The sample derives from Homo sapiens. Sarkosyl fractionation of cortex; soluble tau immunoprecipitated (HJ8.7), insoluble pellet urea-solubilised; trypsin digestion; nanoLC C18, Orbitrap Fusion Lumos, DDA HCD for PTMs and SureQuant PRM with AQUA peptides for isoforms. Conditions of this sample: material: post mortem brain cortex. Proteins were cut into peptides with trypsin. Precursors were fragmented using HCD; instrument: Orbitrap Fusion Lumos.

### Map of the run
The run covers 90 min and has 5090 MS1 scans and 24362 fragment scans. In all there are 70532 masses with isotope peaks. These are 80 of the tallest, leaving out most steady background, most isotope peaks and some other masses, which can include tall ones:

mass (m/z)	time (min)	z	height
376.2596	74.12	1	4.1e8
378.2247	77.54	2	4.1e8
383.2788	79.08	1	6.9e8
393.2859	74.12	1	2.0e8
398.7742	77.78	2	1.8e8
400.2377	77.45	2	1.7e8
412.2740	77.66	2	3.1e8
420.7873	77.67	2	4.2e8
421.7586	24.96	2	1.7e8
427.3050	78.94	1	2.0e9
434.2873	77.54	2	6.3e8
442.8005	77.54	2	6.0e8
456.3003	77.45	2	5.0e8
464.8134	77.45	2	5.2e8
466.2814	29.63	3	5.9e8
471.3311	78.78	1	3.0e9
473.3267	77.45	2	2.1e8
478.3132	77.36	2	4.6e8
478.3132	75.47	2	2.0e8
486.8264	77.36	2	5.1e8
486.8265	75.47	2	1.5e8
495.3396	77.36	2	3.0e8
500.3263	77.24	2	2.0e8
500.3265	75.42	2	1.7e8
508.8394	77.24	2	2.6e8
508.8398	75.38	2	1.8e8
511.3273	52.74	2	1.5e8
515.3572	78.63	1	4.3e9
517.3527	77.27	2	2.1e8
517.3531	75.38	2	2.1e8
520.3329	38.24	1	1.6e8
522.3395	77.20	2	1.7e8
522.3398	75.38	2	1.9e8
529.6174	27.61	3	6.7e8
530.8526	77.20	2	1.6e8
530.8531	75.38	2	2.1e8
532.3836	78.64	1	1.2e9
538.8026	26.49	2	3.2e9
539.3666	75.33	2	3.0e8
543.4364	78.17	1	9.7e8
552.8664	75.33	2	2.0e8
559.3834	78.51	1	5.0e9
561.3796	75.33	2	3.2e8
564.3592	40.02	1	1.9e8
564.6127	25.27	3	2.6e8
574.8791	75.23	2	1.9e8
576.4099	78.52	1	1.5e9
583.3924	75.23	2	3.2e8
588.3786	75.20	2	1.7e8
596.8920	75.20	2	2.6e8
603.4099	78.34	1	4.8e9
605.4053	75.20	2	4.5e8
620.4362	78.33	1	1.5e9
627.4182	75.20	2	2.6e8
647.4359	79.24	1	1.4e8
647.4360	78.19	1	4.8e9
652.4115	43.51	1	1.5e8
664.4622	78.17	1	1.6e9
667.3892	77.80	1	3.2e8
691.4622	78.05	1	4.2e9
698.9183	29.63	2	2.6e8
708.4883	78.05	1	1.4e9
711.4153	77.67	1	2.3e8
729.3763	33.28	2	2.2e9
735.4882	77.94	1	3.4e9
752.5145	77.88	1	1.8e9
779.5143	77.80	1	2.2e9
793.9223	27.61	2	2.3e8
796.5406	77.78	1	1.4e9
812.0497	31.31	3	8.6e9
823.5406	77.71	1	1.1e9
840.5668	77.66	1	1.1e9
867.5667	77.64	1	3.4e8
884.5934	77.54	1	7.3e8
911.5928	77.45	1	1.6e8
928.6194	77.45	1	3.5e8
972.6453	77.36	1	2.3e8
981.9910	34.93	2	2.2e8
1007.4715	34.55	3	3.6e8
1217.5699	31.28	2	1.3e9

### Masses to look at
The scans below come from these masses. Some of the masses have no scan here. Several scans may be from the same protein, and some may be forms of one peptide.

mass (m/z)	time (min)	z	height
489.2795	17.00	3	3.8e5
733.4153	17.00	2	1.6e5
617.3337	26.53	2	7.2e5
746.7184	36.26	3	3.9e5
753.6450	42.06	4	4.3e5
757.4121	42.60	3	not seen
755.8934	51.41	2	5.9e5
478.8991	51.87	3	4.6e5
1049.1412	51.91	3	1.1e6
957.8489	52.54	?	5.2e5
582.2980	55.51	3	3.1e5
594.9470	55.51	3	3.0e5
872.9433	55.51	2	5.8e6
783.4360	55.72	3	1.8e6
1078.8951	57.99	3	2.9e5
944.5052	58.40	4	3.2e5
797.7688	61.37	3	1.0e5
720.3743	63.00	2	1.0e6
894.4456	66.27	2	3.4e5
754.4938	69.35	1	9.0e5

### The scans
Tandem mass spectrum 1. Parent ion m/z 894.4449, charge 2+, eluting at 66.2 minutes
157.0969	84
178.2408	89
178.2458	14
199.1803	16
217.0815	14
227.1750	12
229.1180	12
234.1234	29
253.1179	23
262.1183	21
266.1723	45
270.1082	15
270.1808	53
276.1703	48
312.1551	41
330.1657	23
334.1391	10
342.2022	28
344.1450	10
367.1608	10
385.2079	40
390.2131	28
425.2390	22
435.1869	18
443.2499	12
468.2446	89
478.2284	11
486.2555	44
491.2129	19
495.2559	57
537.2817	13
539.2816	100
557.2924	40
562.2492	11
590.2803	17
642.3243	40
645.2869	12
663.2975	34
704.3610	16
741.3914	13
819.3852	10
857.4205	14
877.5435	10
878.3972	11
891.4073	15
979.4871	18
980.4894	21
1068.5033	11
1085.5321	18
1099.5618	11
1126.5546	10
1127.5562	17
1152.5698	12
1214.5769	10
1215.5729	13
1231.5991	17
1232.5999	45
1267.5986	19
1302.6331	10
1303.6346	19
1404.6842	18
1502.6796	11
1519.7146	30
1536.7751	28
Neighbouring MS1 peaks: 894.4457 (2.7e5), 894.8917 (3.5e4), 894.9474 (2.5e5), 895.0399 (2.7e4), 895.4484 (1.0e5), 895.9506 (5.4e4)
Labelled peaks: 253.1179 is y2 | 367.1608 is y3 | 495.2559 is y4 | 642.3243 is y5 | 741.3914 is y6 | 1231.5991 is y10 | 1302.6331 is y11 | 157.0969 is b1 | 270.1808 is b2 | 385.2079 is b3 | 486.2555 is b4 | 557.2924 is b5 | 704.3610 is b6 | 819.3852 is b7 | 478.2284 is y4-NH3 | 1214.5769 is y10-NH3 | 468.2446 is b4-H2O | 539.2816 is b5-H2O | 217.0815 is int(DT) | 229.1180 is int(LD) | 234.1234 is int(NF-CO) | 262.1183 is int(NF) | 276.1703 is int(FK) | 312.1551 is int(LDT-H2O) | 330.1657 is int(LDT) | 334.1391 is int(AFD) | 344.1450 is int(DLD) | 390.2131 is int(FKN) | 435.1869 is int(DTAF) | 491.2129 is int(FDLD) | 537.2817 is int(FKNF) | 1215.5729 is y10-NH3 iso1
Proposed peptide: [+43.0058]-LLDTAFDLDVFKNFS
Confidence: probable
Source protein: 2-oxoglutarate dehydrogenase complex component E1 (OGDH, Q02218)

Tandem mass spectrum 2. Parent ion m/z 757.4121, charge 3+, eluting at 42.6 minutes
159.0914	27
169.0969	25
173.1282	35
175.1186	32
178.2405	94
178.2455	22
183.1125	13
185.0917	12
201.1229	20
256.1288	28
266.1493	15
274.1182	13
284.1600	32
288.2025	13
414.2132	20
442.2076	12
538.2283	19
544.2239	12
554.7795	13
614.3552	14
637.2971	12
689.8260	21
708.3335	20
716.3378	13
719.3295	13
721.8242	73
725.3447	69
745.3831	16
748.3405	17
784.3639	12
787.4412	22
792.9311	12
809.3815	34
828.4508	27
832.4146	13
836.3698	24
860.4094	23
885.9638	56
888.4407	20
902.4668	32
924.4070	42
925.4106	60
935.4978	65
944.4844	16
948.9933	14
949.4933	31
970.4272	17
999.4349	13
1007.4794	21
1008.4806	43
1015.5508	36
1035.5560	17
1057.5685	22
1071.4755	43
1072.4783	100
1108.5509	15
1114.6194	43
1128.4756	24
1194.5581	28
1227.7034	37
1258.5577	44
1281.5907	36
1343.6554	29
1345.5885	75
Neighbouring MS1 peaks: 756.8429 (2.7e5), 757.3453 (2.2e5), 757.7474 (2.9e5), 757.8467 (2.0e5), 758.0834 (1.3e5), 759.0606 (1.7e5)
Labelled peaks: 175.1186 is y1 | 787.4412 is y7 | 902.4668 is y8 | 1015.5508 is y9 | 1114.6194 is y10 | 1227.7034 is y11 | 614.3552 is y11++ | 792.9311 is y14++ | 828.4508 is y15++ | 885.9638 is y16++ | 935.4978 is y17++ | 1035.5560 is y19++ | 201.1229 is b2 | 183.1125 is b2-H2O | 284.1600 is b3-H2O | 173.1282 is a2
Proposed peptide: LSTVVDADEIIVLDQGKVAER
Confidence: confident
Source protein: Iron-sulfur clusters transporter ABCB7, mitochondrial (ABCB7, O75027)
Likely co-fragmented peptide: APSWFDTGLSEM[+15.9949]R (2+), giving 169.0969 is b2 | 256.1288 is b3 | 442.2076 is b4 | 538.2283 is y4 | 708.3335 is y6 | 809.3815 is y7 | 924.4070 is y8 | 1071.4755 is y9

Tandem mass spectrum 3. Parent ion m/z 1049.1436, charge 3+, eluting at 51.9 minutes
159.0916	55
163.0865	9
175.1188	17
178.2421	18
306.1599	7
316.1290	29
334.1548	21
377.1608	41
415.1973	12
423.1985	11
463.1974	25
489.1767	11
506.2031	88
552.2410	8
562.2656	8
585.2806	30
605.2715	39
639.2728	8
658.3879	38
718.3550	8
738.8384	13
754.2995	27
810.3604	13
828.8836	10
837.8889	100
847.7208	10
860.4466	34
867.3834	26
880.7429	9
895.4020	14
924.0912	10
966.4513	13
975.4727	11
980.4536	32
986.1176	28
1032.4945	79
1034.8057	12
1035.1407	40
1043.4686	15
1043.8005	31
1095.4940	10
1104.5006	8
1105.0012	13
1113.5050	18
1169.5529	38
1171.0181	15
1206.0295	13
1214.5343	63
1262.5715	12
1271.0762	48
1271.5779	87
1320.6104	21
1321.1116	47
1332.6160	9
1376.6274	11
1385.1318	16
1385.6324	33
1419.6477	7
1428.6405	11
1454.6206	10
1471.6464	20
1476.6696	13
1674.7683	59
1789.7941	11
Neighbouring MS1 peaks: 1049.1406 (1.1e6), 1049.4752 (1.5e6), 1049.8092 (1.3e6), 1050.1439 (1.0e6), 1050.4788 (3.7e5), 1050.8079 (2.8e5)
Labelled peaks: 175.1188 is y1 | 658.3879 is y5 | 860.4466 is y7 | 975.4727 is y8 | 1032.4945 is y9 | 1169.5529 is y10 | 585.2806 is y10++ | 1332.6160 is y11 | 1419.6477 is y12 | 1476.6696 is y13 | 738.8384 is y13++ | 1674.7683 is y15 | 837.8889 is y15++ | 1789.7941 is y16 | 895.4020 is y16++ | 980.4536 is y18++ | 1113.5050 is y20++ | 1171.0181 is y21++ | 1214.5343 is y22++ | 1271.0762 is y23++ | 1320.6104 is y24++ | 880.7429 is y24+++ | 1385.1318 is y25++ | 377.1608 is b2 | 506.2031 is b3 | 605.2715 is b4 | 718.3550 is b5 | 1471.6464 is b12 | 828.8836 is y15-H2O++ | 1104.5006 is y20-H2O++ | 1105.0012 is y20-NH3++ | 1206.0295 is y22-NH3++ | 1262.5715 is y23-NH3++ | 1376.6274 is y25-NH3++ | 163.0865 is a1 | 1043.4686 is parent-NH3+++ | 316.1290 is int(WE) | 415.1973 is int(WEV) | 423.1985 is int(HGID) | 159.0916 is Imm-W | 1043.8005 is parent-NH3+++ iso1 | 1271.5779 is y23++ iso1 | 1321.1116 is y24++ iso1 | 1385.6324 is y25++ iso1
Proposed peptide: [+43.0058]-FWEVISDEHGIDPTGSYHGDSDLQLER
Confidence: likely
Source protein: Tubulin beta-2A chain (TUBB2A, Q13885) (or a close relative), if the peptide is right

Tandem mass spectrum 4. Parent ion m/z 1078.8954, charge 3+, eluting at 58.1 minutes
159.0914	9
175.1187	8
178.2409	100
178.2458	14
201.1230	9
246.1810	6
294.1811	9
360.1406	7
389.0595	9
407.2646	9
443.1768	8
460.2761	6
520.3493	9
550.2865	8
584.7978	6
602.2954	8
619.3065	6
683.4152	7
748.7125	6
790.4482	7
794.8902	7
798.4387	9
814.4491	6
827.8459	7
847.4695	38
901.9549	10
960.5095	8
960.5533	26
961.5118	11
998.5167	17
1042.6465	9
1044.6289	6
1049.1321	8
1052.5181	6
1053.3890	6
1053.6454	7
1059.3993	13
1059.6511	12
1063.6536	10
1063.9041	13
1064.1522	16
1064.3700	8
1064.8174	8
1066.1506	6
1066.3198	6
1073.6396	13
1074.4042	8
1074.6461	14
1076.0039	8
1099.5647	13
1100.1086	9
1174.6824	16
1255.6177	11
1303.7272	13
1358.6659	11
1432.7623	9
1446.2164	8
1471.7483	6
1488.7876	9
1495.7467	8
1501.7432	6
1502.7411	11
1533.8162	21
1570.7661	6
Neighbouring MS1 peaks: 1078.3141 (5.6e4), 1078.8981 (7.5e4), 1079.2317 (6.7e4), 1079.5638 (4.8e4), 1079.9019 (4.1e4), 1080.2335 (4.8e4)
Labelled peaks: 246.1810 is y2 | 460.2761 is y4 | 790.4482 is y7 | 847.4695 is y8 | 960.5533 is y9 | 1073.6396 is y10 | 1174.6824 is y11 | 1303.7272 is y12 | 1432.7623 is y13 | 1533.8162 is y14 | 294.1811 is b3 | 407.2646 is b4 | 520.3493 is b5 | 683.4152 is b6 | 798.4387 is b7 | 998.5167 is b9 | 1099.5647 is b10 | 1501.7432 is b14 | 1255.6177 is b12-H2O | 1570.7661 is b15-H2O | 360.1406 is int(TEE) | 1074.6461 is y10 iso1 | 1502.7411 is b14 iso1
Proposed peptide: PPVILYDEATSSLDSITEETILGAMKDVVK
Confidence: confident
Source protein: Iron-sulfur clusters transporter ABCB7, mitochondrial (ABCB7, O75027)

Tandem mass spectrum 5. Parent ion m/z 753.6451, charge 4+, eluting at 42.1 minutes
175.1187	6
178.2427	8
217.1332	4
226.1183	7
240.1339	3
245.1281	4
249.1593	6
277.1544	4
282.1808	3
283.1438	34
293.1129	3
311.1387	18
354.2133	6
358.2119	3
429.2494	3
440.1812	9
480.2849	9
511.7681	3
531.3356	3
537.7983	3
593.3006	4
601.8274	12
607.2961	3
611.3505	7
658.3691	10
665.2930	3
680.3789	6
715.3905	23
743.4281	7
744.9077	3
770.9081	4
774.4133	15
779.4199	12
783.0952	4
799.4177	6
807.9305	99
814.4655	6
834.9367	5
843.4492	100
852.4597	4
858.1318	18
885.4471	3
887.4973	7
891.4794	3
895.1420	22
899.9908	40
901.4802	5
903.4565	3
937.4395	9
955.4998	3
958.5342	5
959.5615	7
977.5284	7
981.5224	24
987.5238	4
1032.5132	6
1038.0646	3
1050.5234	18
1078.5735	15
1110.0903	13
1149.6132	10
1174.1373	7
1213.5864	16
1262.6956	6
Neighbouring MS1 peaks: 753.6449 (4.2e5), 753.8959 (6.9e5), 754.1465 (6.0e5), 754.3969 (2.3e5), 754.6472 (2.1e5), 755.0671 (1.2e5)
Labelled peaks: 175.1187 is y1 | 531.3356 is y4 | 959.5615 is y8 | 480.2849 is y8++ | 537.7983 is y9++ | 601.8274 is y10++ | 658.3691 is y11++ | 715.3905 is y12++ | 779.4199 is y13++ | 807.9305 is y14++ | 843.4492 is y15++ | 899.9908 is y16++ | 981.5224 is y17++ | 1038.0646 is y18++ | 1110.0903 is y20++ | 1174.1373 is y21++ | 783.0952 is y21+++ | 858.1318 is y23+++ | 955.4998 is y25+++ | 311.1387 is b2 | 440.1812 is b3 | 665.2930 is b5 | 937.4395 is b8 | 1050.5234 is b9 | 1213.5864 is b10 | 607.2961 is b10++ | 770.9081 is y13-NH3++ | 799.4177 is y14-NH3++ | 834.9367 is y15-NH3++ | 891.4794 is y16-NH3++ | 1032.5132 is b9-H2O | 283.1438 is a2 | 226.1183 is int(PQ) | 249.1593 is int(IY-CO) | 277.1544 is int(IY) | 293.1129 is int(YE) | 354.2133 is int(PQK) | 611.3505 is int(PQKGSI)
Proposed peptide: FYEPQKGSIYLAGQNIQDVSLESLRR
Confidence: confident
Source protein: Iron-sulfur clusters transporter ABCB7, mitochondrial (ABCB7, O75027)

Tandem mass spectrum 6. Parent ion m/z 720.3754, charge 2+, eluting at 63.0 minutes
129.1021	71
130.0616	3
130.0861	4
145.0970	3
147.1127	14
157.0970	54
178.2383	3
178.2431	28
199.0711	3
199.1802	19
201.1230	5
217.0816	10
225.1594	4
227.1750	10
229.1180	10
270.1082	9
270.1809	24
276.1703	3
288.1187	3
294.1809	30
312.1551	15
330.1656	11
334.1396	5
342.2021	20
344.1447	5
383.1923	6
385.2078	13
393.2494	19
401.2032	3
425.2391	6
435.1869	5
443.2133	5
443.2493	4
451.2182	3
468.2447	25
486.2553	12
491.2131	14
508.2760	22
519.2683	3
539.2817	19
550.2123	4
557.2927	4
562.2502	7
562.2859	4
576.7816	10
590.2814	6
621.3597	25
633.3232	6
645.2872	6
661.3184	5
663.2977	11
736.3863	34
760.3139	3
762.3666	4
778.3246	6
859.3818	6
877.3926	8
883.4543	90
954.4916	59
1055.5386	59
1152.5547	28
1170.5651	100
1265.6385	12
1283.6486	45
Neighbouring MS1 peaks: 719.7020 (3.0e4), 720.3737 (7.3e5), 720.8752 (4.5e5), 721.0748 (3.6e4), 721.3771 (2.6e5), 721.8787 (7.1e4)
Compared with scan 1, the neutral mass is about 348.14 Da lighter. Recurring here: that scan's b1, b2, b3, b4 and b5. Shifted by that mass: that scan's y4 to 147.1127 (y1 here), y5 to 294.1809 (y2 here), y6 to 393.2494 (y3 here), y10 to 883.4543 (y7 here), y11 to 954.4916 (y8 here).
Labelled peaks: 147.1127 is y1 | 294.1809 is y2 | 393.2494 is y3 | 508.2760 is y4 | 621.3597 is y5 | 736.3863 is y6 | 883.4543 is y7 | 954.4916 is y8 | 1055.5386 is y9 | 1170.5651 is y10 | 1283.6486 is y11 | 157.0970 is b1 | 270.1809 is b2 | 385.2078 is b3 | 486.2553 is b4 | 557.2927 is b5 | 130.0861 is y1-NH3 | 276.1703 is y2-H2O | 519.2683 is y9-H2O++ | 1152.5547 is y10-H2O | 576.7816 is y10-H2O++ | 1265.6385 is y11-H2O | 633.3232 is y11-H2O++ | 468.2447 is b4-H2O | 539.2817 is b5-H2O | 129.1021 is a1 | 199.0711 is int(DT-H2O) | 201.1230 is int(LD-CO) | 217.0816 is int(DT) | 229.1180 is int(LD) | 270.1082 is int(DTA-H2O) | 288.1187 is int(DTA) | 312.1551 is int(LDT-H2O) | 330.1656 is int(LDT) | 334.1396 is int(AFD) | 344.1447 is int(DLD) | 401.2032 is int(LDTA) | 435.1869 is int(DTAF) | 443.2133 is int(DLDV) | 491.2131 is int(FDLD)
Proposed peptide: [+43.0058]-LLDTAFDLDVFK
Confidence: probable
Source protein: 2-oxoglutarate dehydrogenase complex component E1 (OGDH, Q02218)

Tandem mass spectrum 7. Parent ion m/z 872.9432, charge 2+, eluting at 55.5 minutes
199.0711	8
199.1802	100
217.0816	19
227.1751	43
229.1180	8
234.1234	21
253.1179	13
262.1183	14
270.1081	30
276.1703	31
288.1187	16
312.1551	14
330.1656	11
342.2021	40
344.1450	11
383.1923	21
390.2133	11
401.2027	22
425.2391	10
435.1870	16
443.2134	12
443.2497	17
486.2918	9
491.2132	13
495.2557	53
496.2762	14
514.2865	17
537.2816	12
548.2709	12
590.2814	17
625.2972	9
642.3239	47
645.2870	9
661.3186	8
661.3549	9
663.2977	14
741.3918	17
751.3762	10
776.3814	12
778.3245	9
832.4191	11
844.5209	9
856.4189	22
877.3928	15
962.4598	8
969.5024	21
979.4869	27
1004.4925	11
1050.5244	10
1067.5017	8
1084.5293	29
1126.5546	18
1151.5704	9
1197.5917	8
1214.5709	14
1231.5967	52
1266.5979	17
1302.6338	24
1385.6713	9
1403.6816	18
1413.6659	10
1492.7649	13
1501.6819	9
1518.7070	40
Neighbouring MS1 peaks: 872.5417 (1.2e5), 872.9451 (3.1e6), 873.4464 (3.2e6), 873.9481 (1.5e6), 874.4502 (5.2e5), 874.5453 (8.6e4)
Against scan 1, the neutral mass is about 43.00 Da lighter. Recurring here: scan 1's y2, y4, y5, y6, y10 and y11. Shifted by that mass: scan 1's b2 to 227.1751, b3 to 342.2021, b4 to 443.2497, b5 to 514.2865, b6 to 661.3549.
Labelled peaks: 253.1179 is y2 | 495.2557 is y4 | 642.3239 is y5 | 741.3918 is y6 | 856.4189 is y7 | 969.5024 is y8 | 1084.5293 is y9 | 1231.5967 is y10 | 1302.6338 is y11 | 1403.6816 is y12 | 1518.7070 is y13 | 227.1751 is b2 | 342.2021 is b3 | 443.2497 is b4 | 514.2865 is b5 | 661.3549 is b6 | 776.3814 is b7 | 1004.4925 is b9 | 1492.7649 is b13 | 625.2972 is y5-NH3 | 1067.5017 is y9-NH3 | 1214.5709 is y10-NH3 | 1385.6713 is y12-H2O | 1501.6819 is y13-NH3 | 425.2391 is b4-H2O | 496.2762 is b5-H2O | 199.1802 is a2 | 486.2918 is a5 | 199.0711 is int(DT-H2O) | 217.0816 is int(DT) | 229.1180 is int(LD) | 234.1234 is int(NF-CO) | 262.1183 is int(NF) | 270.1081 is int(DTA-H2O) | 276.1703 is int(FK) | 288.1187 is int(DTA) | 312.1551 is int(LDT-H2O) | 330.1656 is int(LDT) | 344.1450 is int(DLD) | 390.2133 is int(FKN) | 401.2027 is int(LDTA) | 435.1870 is int(DTAF) | 443.2134 is int(DLDV) | 491.2132 is int(FDLD) | 537.2816 is int(FKNF)
Proposed peptide: LLDTAFDLDVFKNFS
Confidence: confident
Source protein: 2-oxoglutarate dehydrogenase complex component E1 (OGDH, Q02218)

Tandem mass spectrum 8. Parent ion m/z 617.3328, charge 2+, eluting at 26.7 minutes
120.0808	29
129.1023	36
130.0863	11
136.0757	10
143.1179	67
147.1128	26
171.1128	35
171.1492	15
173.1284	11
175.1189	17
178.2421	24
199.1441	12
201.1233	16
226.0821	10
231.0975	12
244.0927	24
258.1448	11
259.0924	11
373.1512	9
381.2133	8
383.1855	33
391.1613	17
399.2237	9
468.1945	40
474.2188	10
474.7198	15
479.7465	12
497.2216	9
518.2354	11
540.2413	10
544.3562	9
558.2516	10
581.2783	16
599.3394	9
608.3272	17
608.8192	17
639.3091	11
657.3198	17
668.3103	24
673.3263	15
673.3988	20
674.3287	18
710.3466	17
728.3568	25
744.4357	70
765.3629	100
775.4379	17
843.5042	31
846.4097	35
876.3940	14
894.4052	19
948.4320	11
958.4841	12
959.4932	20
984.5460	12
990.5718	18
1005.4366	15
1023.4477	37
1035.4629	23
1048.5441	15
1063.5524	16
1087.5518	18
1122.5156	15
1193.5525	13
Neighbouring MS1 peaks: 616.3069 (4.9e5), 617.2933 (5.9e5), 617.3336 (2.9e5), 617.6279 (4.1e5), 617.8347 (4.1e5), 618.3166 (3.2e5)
Labelled peaks: 175.1189 is y1 | 544.3562 is y4 | 673.3988 is y5 | 744.4357 is y6 | 843.5042 is y7 | 990.5718 is y8 | 244.0927 is b2 | 391.1613 is b3 | 226.0821 is b2-H2O | 373.1512 is b3-H2O | 608.3272 is parent-H2O++ | 608.8192 is parent-NH3++ | 120.0808 is Imm-F
Proposed peptide: ENFVAEIQKR
Confidence: confident
Source protein: Histidine--tRNA ligase, mitochondrial (HARS2, P49590)

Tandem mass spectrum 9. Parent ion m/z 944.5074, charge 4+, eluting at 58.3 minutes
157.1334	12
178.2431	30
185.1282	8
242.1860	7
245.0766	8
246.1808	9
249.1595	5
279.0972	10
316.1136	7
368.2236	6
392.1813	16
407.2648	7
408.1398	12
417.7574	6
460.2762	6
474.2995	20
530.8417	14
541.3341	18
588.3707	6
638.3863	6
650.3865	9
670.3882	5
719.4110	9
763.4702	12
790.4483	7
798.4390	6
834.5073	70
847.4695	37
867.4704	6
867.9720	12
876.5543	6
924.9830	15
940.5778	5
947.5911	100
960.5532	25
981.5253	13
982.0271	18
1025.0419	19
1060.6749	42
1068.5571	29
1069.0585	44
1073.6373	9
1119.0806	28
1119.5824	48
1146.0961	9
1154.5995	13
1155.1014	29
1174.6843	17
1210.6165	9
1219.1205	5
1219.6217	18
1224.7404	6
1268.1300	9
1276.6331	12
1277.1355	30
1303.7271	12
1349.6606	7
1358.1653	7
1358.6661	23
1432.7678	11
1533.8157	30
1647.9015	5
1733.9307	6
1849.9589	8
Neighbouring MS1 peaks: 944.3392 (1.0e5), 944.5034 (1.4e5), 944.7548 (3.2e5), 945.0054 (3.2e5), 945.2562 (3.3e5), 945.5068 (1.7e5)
Relative to scan 4, the neutral mass is about 540.34 Da heavier. The peaks in common include scan 4's y7, y8, y9, y10, y11, y12, y13 and y14. Shifted by that mass: scan 4's b3 to 834.5073 (b8 here), b4 to 947.5911 (b9 here), b5 to 1060.6749 (b10 here).
Labelled peaks: 246.1808 is y2 | 460.2762 is y4 | 588.3707 is y5 | 719.4110 is y6 | 790.4483 is y7 | 847.4695 is y8 | 960.5532 is y9 | 1073.6373 is y10 | 1174.6843 is y11 | 1303.7271 is y12 | 1432.7678 is y13 | 1533.8157 is y14 | 1733.9307 is y16 | 867.4704 is y16++ | 924.9830 is y17++ | 981.5253 is y18++ | 1025.0419 is y19++ | 1068.5571 is y20++ | 1119.0806 is y21++ | 1154.5995 is y22++ | 1219.1205 is y23++ | 1276.6331 is y24++ | 1358.1653 is y25++ | 185.1282 is b2 | 541.3341 is b5 | 638.3863 is b6 | 368.2236 is b7++ | 834.5073 is b8 | 417.7574 is b8++ | 947.5911 is b9 | 474.2995 is b9++ | 1060.6749 is b10 | 530.8417 is b10++ | 1146.0961 is y22-NH3++ | 1210.6165 is y23-NH3++ | 1268.1300 is y24-NH3++ | 1349.6606 is y25-NH3++ | 157.1334 is a2 | 242.1860 is int(LK) | 245.0766 is int(DE) | 279.0972 is int(YD) | 316.1136 is int(DEA) | 392.1813 is int(LYD) | 407.2648 is int(PPVI) | 408.1398 is int(YDE) | 867.9720 is y16++ iso1 | 982.0271 is y18++ iso1 | 1069.0585 is y20++ iso1 | 1119.5824 is y21++ iso1 | 1155.1014 is y22++ iso1 | 1277.1355 is y24++ iso1
Proposed peptide: AILKDPPVILYDEATSSLDSITEETILGAMKDVVK
Confidence: confident
Source protein: Iron-sulfur clusters transporter ABCB7, mitochondrial (ABCB7, O75027)

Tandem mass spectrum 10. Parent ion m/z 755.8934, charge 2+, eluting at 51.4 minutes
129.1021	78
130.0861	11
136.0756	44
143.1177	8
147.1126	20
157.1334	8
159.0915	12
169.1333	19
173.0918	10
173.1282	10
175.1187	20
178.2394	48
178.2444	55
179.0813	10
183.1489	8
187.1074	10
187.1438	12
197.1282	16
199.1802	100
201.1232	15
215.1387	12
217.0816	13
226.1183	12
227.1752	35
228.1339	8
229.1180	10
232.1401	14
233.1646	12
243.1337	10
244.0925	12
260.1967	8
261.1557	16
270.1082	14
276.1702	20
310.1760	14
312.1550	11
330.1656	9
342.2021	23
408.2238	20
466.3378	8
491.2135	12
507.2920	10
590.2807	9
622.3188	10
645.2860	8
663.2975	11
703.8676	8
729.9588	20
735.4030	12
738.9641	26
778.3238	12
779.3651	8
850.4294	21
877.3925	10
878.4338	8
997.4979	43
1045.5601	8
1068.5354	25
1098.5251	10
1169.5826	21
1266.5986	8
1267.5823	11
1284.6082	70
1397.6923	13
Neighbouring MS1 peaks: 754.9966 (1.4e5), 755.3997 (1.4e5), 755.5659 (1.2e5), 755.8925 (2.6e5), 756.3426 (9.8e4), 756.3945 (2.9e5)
Against scan 7, the neutral mass is about 234.10 Da lighter. The peaks in common include that scan's b2 and b3. Moved by the same mass: scan 7's y4 to 261.1557 (y2 here), y5 to 408.2238 (y3 here), y6 to 507.2920 (y4 here), y7 to 622.3188 (y5 here), y8 to 735.4030 (y6 here).
Labelled peaks: 261.1557 is y2 | 408.2238 is y3 | 507.2920 is y4 | 622.3188 is y5 | 735.4030 is y6 | 850.4294 is y7 | 997.4979 is y8 | 1068.5354 is y9 | 1169.5826 is y10 | 1284.6082 is y11 | 1397.6923 is y12 | 227.1752 is b2 | 342.2021 is b3 | 1266.5986 is y11-H2O | 1267.5823 is y11-NH3 | 199.1802 is a2 | 312.1550 is int(LDT-H2O) | 330.1656 is int(LDT) | 491.2135 is int(FDLD)
Proposed peptide: LLDTAFDLDVFKN
Confidence: confident
Source protein: 2-oxoglutarate dehydrogenase complex component E1 (OGDH, Q02218)

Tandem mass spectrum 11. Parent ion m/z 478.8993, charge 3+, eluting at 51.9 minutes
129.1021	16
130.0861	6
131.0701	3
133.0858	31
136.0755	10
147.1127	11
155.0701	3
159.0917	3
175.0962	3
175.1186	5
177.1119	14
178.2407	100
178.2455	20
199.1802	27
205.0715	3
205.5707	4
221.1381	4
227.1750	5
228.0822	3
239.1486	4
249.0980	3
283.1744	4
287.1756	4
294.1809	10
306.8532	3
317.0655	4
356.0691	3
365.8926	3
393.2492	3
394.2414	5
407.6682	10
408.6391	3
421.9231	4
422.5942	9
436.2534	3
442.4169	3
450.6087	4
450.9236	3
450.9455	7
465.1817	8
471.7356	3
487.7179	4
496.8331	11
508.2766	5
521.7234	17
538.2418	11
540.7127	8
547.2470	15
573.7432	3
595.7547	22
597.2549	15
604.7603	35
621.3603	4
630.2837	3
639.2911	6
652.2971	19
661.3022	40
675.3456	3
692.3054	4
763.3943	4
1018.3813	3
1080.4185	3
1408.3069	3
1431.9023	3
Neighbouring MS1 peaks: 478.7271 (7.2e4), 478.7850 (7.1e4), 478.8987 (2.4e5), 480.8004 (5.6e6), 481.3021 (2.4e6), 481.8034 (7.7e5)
Compared with scan 6, this peptide measures about 5.06 Da lighter. Recurring here: scan 6's y1, y2, y3, y4 and y5.
Labelled peaks: 147.1127 is y1 | 294.1809 is y2 | 393.2492 is y3 | 508.2766 is y4 | 621.3603 is y5 | 547.2470 is y9++ | 604.7603 is y10++ | 661.3022 is y11++ | 227.1750 is b2 | 129.1021 is y1-H2O | 130.0861 is y1-NH3 | 487.7179 is y8-H2O++ | 538.2418 is y9-H2O++ | 595.7547 is y10-H2O++ | 652.2971 is y11-H2O++ | 199.1802 is a2
Proposed peptide: LLDTAFDLDVFK and a calcium ion in place of two protons (+37.947 Da), position not fixed by the fragments
Confidence: probable
Source protein: 2-oxoglutarate dehydrogenase complex component E1 (OGDH, Q02218)

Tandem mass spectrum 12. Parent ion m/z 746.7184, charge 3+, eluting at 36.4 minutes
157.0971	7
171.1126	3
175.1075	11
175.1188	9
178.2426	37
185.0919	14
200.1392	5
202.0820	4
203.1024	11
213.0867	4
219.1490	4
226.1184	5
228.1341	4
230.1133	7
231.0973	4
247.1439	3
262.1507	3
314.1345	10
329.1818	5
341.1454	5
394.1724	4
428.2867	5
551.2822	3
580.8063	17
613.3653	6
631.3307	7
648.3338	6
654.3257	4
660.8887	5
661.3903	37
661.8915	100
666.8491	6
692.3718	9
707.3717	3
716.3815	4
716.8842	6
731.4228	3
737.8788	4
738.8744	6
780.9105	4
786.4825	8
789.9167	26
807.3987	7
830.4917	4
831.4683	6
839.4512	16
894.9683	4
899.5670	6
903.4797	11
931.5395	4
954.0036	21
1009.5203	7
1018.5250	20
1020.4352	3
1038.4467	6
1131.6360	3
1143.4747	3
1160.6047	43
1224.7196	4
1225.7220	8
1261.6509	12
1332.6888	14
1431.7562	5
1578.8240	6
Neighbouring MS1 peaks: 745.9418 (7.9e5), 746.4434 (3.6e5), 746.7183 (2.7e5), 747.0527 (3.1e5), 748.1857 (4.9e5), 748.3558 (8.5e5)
Labelled peaks: 175.1188 is y1 | 692.3718 is y5 | 1160.6047 is y9 | 580.8063 is y9++ | 1261.6509 is y10 | 631.3307 is y10++ | 1332.6888 is y11 | 666.8491 is y11++ | 1578.8240 is y13 | 789.9167 is y13++ | 839.4512 is y14++ | 903.4797 is y15++ | 954.0036 is y16++ | 1018.5250 is y17++ | 203.1024 is b2 | 1431.7562 is b13 | 716.3815 is b13++ | 780.9105 is y13-H2O++ | 1009.5203 is y17-H2O++ | 185.0919 is b2-H2O | 314.1345 is b3-H2O | 707.3717 is b13-H2O++ | 894.9683 is b16-H2O++ | 175.1075 is a2 | 171.1126 is int(VA) | 200.1392 is int(QV-CO) | 213.0867 is int(TE-H2O) | 219.1490 is int(VF-CO) | 226.1184 is int(PQ) | 228.1341 is int(QV) | 230.1133 is int(TQ) | 231.0973 is int(TE) | 247.1439 is int(VF) | 329.1818 is int(TQV) | 716.8842 is b13++ iso1
Proposed peptide: TTETQVFVATPQKN[+0.9840]FLQER
Confidence: confident
Source protein: Histidine--tRNA ligase, mitochondrial (HARS2, P49590)

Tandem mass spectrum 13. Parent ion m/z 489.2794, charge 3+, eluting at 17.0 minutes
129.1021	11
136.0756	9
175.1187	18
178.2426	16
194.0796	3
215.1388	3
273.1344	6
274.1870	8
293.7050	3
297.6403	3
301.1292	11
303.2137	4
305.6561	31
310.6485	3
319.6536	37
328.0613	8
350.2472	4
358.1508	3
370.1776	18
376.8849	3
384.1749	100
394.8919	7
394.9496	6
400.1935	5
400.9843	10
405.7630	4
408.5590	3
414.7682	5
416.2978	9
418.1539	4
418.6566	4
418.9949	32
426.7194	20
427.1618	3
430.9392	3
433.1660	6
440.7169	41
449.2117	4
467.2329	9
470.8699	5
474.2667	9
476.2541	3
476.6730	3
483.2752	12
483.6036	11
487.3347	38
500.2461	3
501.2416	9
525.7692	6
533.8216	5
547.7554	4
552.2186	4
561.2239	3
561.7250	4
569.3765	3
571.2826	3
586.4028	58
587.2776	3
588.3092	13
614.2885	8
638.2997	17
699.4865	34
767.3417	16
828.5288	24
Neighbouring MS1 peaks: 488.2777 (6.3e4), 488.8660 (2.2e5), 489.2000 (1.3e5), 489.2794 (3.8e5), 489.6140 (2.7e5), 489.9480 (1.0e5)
Labelled peaks: 175.1187 is y1 | 303.2137 is y2 | 416.2978 is y3 | 487.3347 is y4 | 586.4028 is y5 | 293.7050 is y5++ | 699.4865 is y6 | 350.2472 is y6++ | 828.5288 is y7 | 414.7682 is y7++ | 533.8216 is y9++ | 400.1935 is b3 | 501.2416 is b4 | 638.2997 is b5 | 319.6536 is b5++ | 767.3417 is b6 | 384.1749 is b6++ | 440.7169 is b7++ | 525.7692 is b9++ | 569.3765 is y5-NH3 | 405.7630 is y7-H2O++ | 310.6485 is b5-H2O++ | 483.2752 is parent-H2O+++ | 483.6036 is parent-NH3+++
Proposed peptide: NRETHEIVALKR
Confidence: confident
Source protein: Cyclin-dependent kinase 5 (CDK5, Q00535)

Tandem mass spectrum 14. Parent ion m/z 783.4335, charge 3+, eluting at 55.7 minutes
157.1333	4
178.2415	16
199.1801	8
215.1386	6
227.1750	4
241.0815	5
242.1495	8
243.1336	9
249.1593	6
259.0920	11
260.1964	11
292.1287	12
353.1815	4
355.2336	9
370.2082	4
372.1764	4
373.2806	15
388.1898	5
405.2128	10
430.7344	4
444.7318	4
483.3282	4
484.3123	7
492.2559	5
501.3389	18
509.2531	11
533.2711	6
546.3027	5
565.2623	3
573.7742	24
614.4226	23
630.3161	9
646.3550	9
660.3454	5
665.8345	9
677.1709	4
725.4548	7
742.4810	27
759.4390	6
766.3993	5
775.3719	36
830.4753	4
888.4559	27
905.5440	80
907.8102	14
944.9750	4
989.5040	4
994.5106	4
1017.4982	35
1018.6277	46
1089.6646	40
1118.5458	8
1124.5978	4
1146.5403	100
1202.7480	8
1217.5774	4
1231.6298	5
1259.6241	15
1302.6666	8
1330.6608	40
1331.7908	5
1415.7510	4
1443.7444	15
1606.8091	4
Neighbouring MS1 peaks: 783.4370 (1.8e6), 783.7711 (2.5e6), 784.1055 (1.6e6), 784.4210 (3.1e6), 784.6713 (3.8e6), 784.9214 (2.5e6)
Labelled peaks: 260.1964 is y2 | 373.2806 is y3 | 501.3389 is y4 | 614.4226 is y5 | 742.4810 is y6 | 905.5440 is y7 | 1018.6277 is y8 | 1089.6646 is y9 | 1202.7480 is y10 | 1331.7908 is y11 | 546.3027 is b4 | 660.3454 is b5 | 775.3719 is b6 | 388.1898 is b6++ | 888.4559 is b7 | 444.7318 is b7++ | 1017.4982 is b8 | 509.2531 is b8++ | 1146.5403 is b9 | 573.7742 is b9++ | 1259.6241 is b10 | 630.3161 is b10++ | 1330.6608 is b11 | 665.8345 is b11++ | 1443.7444 is b12 | 1606.8091 is b13 | 483.3282 is y4-H2O | 484.3123 is y4-NH3 | 725.4548 is y6-NH3 | 565.2623 is b9-NH3++ | 989.5040 is a8 | 1118.5458 is a9 | 1231.6298 is a10 | 1302.6666 is a11 | 1415.7510 is a12 | 199.1801 is int(LL-CO) | 215.1386 is int(LE-CO) | 227.1750 is int(LL) | 241.0815 is int(EE-H2O) | 242.1495 is int(QI) | 243.1336 is int(LE) | 259.0920 is int(EE) | 292.1287 is int(YQ) | 355.2336 is int(IQL) | 370.2082 is int(QIQ) | 372.1764 is int(LEE) | 405.2128 is int(LYQ) | 533.2711 is int(YQIQ)
Proposed peptide: FRLENDLEELALYQIQLLK
Confidence: confident
Source protein: Bifunctional coenzyme A synthase (COASY, Q13057)

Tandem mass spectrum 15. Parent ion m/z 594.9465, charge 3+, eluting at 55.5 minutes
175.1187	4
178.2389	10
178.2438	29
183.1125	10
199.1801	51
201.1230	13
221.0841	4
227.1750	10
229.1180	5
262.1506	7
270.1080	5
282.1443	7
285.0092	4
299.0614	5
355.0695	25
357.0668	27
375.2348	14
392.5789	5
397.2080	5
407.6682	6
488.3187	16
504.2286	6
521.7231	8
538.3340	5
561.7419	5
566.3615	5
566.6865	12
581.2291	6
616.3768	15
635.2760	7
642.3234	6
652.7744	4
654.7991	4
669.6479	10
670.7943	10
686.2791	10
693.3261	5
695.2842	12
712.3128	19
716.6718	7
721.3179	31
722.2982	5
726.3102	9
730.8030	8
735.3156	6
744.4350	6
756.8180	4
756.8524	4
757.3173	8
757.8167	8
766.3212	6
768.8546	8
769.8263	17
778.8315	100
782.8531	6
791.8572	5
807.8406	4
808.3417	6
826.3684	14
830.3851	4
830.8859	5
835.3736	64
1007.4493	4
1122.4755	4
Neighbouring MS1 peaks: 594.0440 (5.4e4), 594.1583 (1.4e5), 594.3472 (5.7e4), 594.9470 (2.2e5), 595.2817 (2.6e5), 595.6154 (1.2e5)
Relative to scan 7, this peptide measures about 37.95 Da heavier. The peaks in common include scan 7's b2 and y5. Shifted by that mass: that scan's y8 to 1007.4493, y9 to 1122.4755.
Labelled peaks: 642.3234 is y5 | 1007.4493 is y8 | 504.2286 is y8++ | 1122.4755 is y9 | 561.7419 is y9++ | 635.2760 is y10++ | 670.7943 is y11++ | 721.3179 is y12++ | 778.8315 is y13++ | 835.3736 is y14++ | 227.1750 is b2 | 712.3128 is y12-H2O++ | 769.8263 is y13-H2O++ | 826.3684 is y14-H2O++ | 756.8524 is b13-H2O++ | 830.3851 is b14-H2O++ | 830.8859 is b14-NH3++ | 199.1801 is a2 | 201.1230 is int(LD-CO) | 229.1180 is int(LD)
Proposed peptide: LLDTAFDLDVFKNFS with a calcium ion in place of two protons (+37.947 Da) (unlocalised)
Confidence: probable
Source protein: 2-oxoglutarate dehydrogenase complex component E1 (OGDH, Q02218)

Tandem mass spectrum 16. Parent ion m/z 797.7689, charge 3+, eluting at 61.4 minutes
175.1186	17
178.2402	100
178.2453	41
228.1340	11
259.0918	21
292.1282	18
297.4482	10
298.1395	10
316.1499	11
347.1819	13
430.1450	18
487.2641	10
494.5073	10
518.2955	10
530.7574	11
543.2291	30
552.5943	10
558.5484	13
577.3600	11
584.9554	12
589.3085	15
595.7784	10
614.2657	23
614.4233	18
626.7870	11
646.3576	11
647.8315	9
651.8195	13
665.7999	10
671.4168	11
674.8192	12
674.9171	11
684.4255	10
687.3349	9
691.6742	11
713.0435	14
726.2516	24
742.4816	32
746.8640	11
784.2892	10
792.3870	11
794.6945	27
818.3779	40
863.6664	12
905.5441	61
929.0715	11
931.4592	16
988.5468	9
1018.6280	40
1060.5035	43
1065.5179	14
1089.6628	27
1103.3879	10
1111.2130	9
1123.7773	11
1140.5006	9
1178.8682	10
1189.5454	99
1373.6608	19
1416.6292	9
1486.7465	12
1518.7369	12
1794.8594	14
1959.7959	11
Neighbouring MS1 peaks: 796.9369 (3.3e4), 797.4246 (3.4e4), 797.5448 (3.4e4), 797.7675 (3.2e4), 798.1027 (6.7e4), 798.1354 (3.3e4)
Against scan 14, the neutral mass is about 43.01 Da heavier. The peaks in common include that scan's y5, y6, y7, y8 and y9. Shifted by that mass, divided by the ion's charge: scan 14's b4 to 589.3085, b6 to 818.3779, b7 to 931.4592, b8 to 1060.5035, b8++ to 530.7574.
Labelled peaks: 614.4233 is y5 | 742.4816 is y6 | 905.5441 is y7 | 1018.6280 is y8 | 1089.6628 is y9 | 347.1819 is b2 | 589.3085 is b4 | 818.3779 is b6 | 931.4592 is b7 | 1060.5035 is b8 | 530.7574 is b8++ | 1189.5454 is b9 | 651.8195 is b10++ | 1373.6608 is b11 | 687.3349 is b11++ | 1486.7465 is b12 | 518.2955 is int(LYQI)
Proposed peptide: [+43.0058]-FRLENDLEELALYQIQLLK
Confidence: possible
Source protein: Bifunctional coenzyme A synthase (COASY, Q13057), if the peptide is right

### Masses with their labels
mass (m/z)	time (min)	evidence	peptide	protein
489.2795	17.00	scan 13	NRETHEIVALKR	CDK5
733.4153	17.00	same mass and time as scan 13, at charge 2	NRETHEIVALKR	CDK5
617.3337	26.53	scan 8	ENFVAEIQKR	HARS2
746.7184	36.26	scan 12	TTETQVFVATPQKN[+0.9840]FLQER	HARS2
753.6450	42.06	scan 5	FYEPQKGSIYLAGQNIQDVSLESLRR	ABCB7
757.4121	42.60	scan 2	LSTVVDADEIIVLDQGKVAER	ABCB7
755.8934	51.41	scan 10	LLDTAFDLDVFKN	OGDH
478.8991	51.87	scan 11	LLDTAFDLDVFK, carrying a calcium ion in place of two protons (+37.947 Da) at an undetermined site	OGDH
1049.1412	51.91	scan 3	[+43.0058]-FWEVISDEHGIDPTGSYHGDSDLQLER (uncertain)	TUBB2A (or a close relative), if the peptide is right
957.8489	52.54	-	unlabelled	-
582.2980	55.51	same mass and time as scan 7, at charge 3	LLDTAFDLDVFKNFS	OGDH
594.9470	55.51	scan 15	LLDTAFDLDVFKNFS with a calcium ion in place of two protons (+37.947 Da); the site is not settled	OGDH
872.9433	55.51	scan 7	LLDTAFDLDVFKNFS	OGDH
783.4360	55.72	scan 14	FRLENDLEELALYQIQLLK	COASY
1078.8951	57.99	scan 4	PPVILYDEATSSLDSITEETILGAMKDVVK	ABCB7
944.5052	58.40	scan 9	AILKDPPVILYDEATSSLDSITEETILGAMKDVVK	ABCB7
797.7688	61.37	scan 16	[+43.0058]-FRLENDLEELALYQIQLLK (uncertain)	COASY, if the peptide is right
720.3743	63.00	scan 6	[+43.0058]-LLDTAFDLDVFK	OGDH
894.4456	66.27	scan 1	[+43.0058]-LLDTAFDLDVFKNFS	OGDH
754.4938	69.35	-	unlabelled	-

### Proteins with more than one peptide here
- Scans 1, 6, 7, 10, 11 and 15: 3 peptides of 2-oxoglutarate dehydrogenase complex component E1 (OGDH, Q02218). These scans cover residues 1009-1023 of its 1023 residues.
- Scans 2, 4, 5 and 9: 4 peptides of Iron-sulfur clusters transporter ABCB7, mitochondrial (ABCB7, O75027). These scans cover residues 521-546, 622-656 and 667-687 of its 752 residues.
- Scans 8 and 12: 2 peptides of Histidine--tRNA ligase, mitochondrial (HARS2, P49590). These scans cover residues 407-425 and 493-502 of its 506 residues.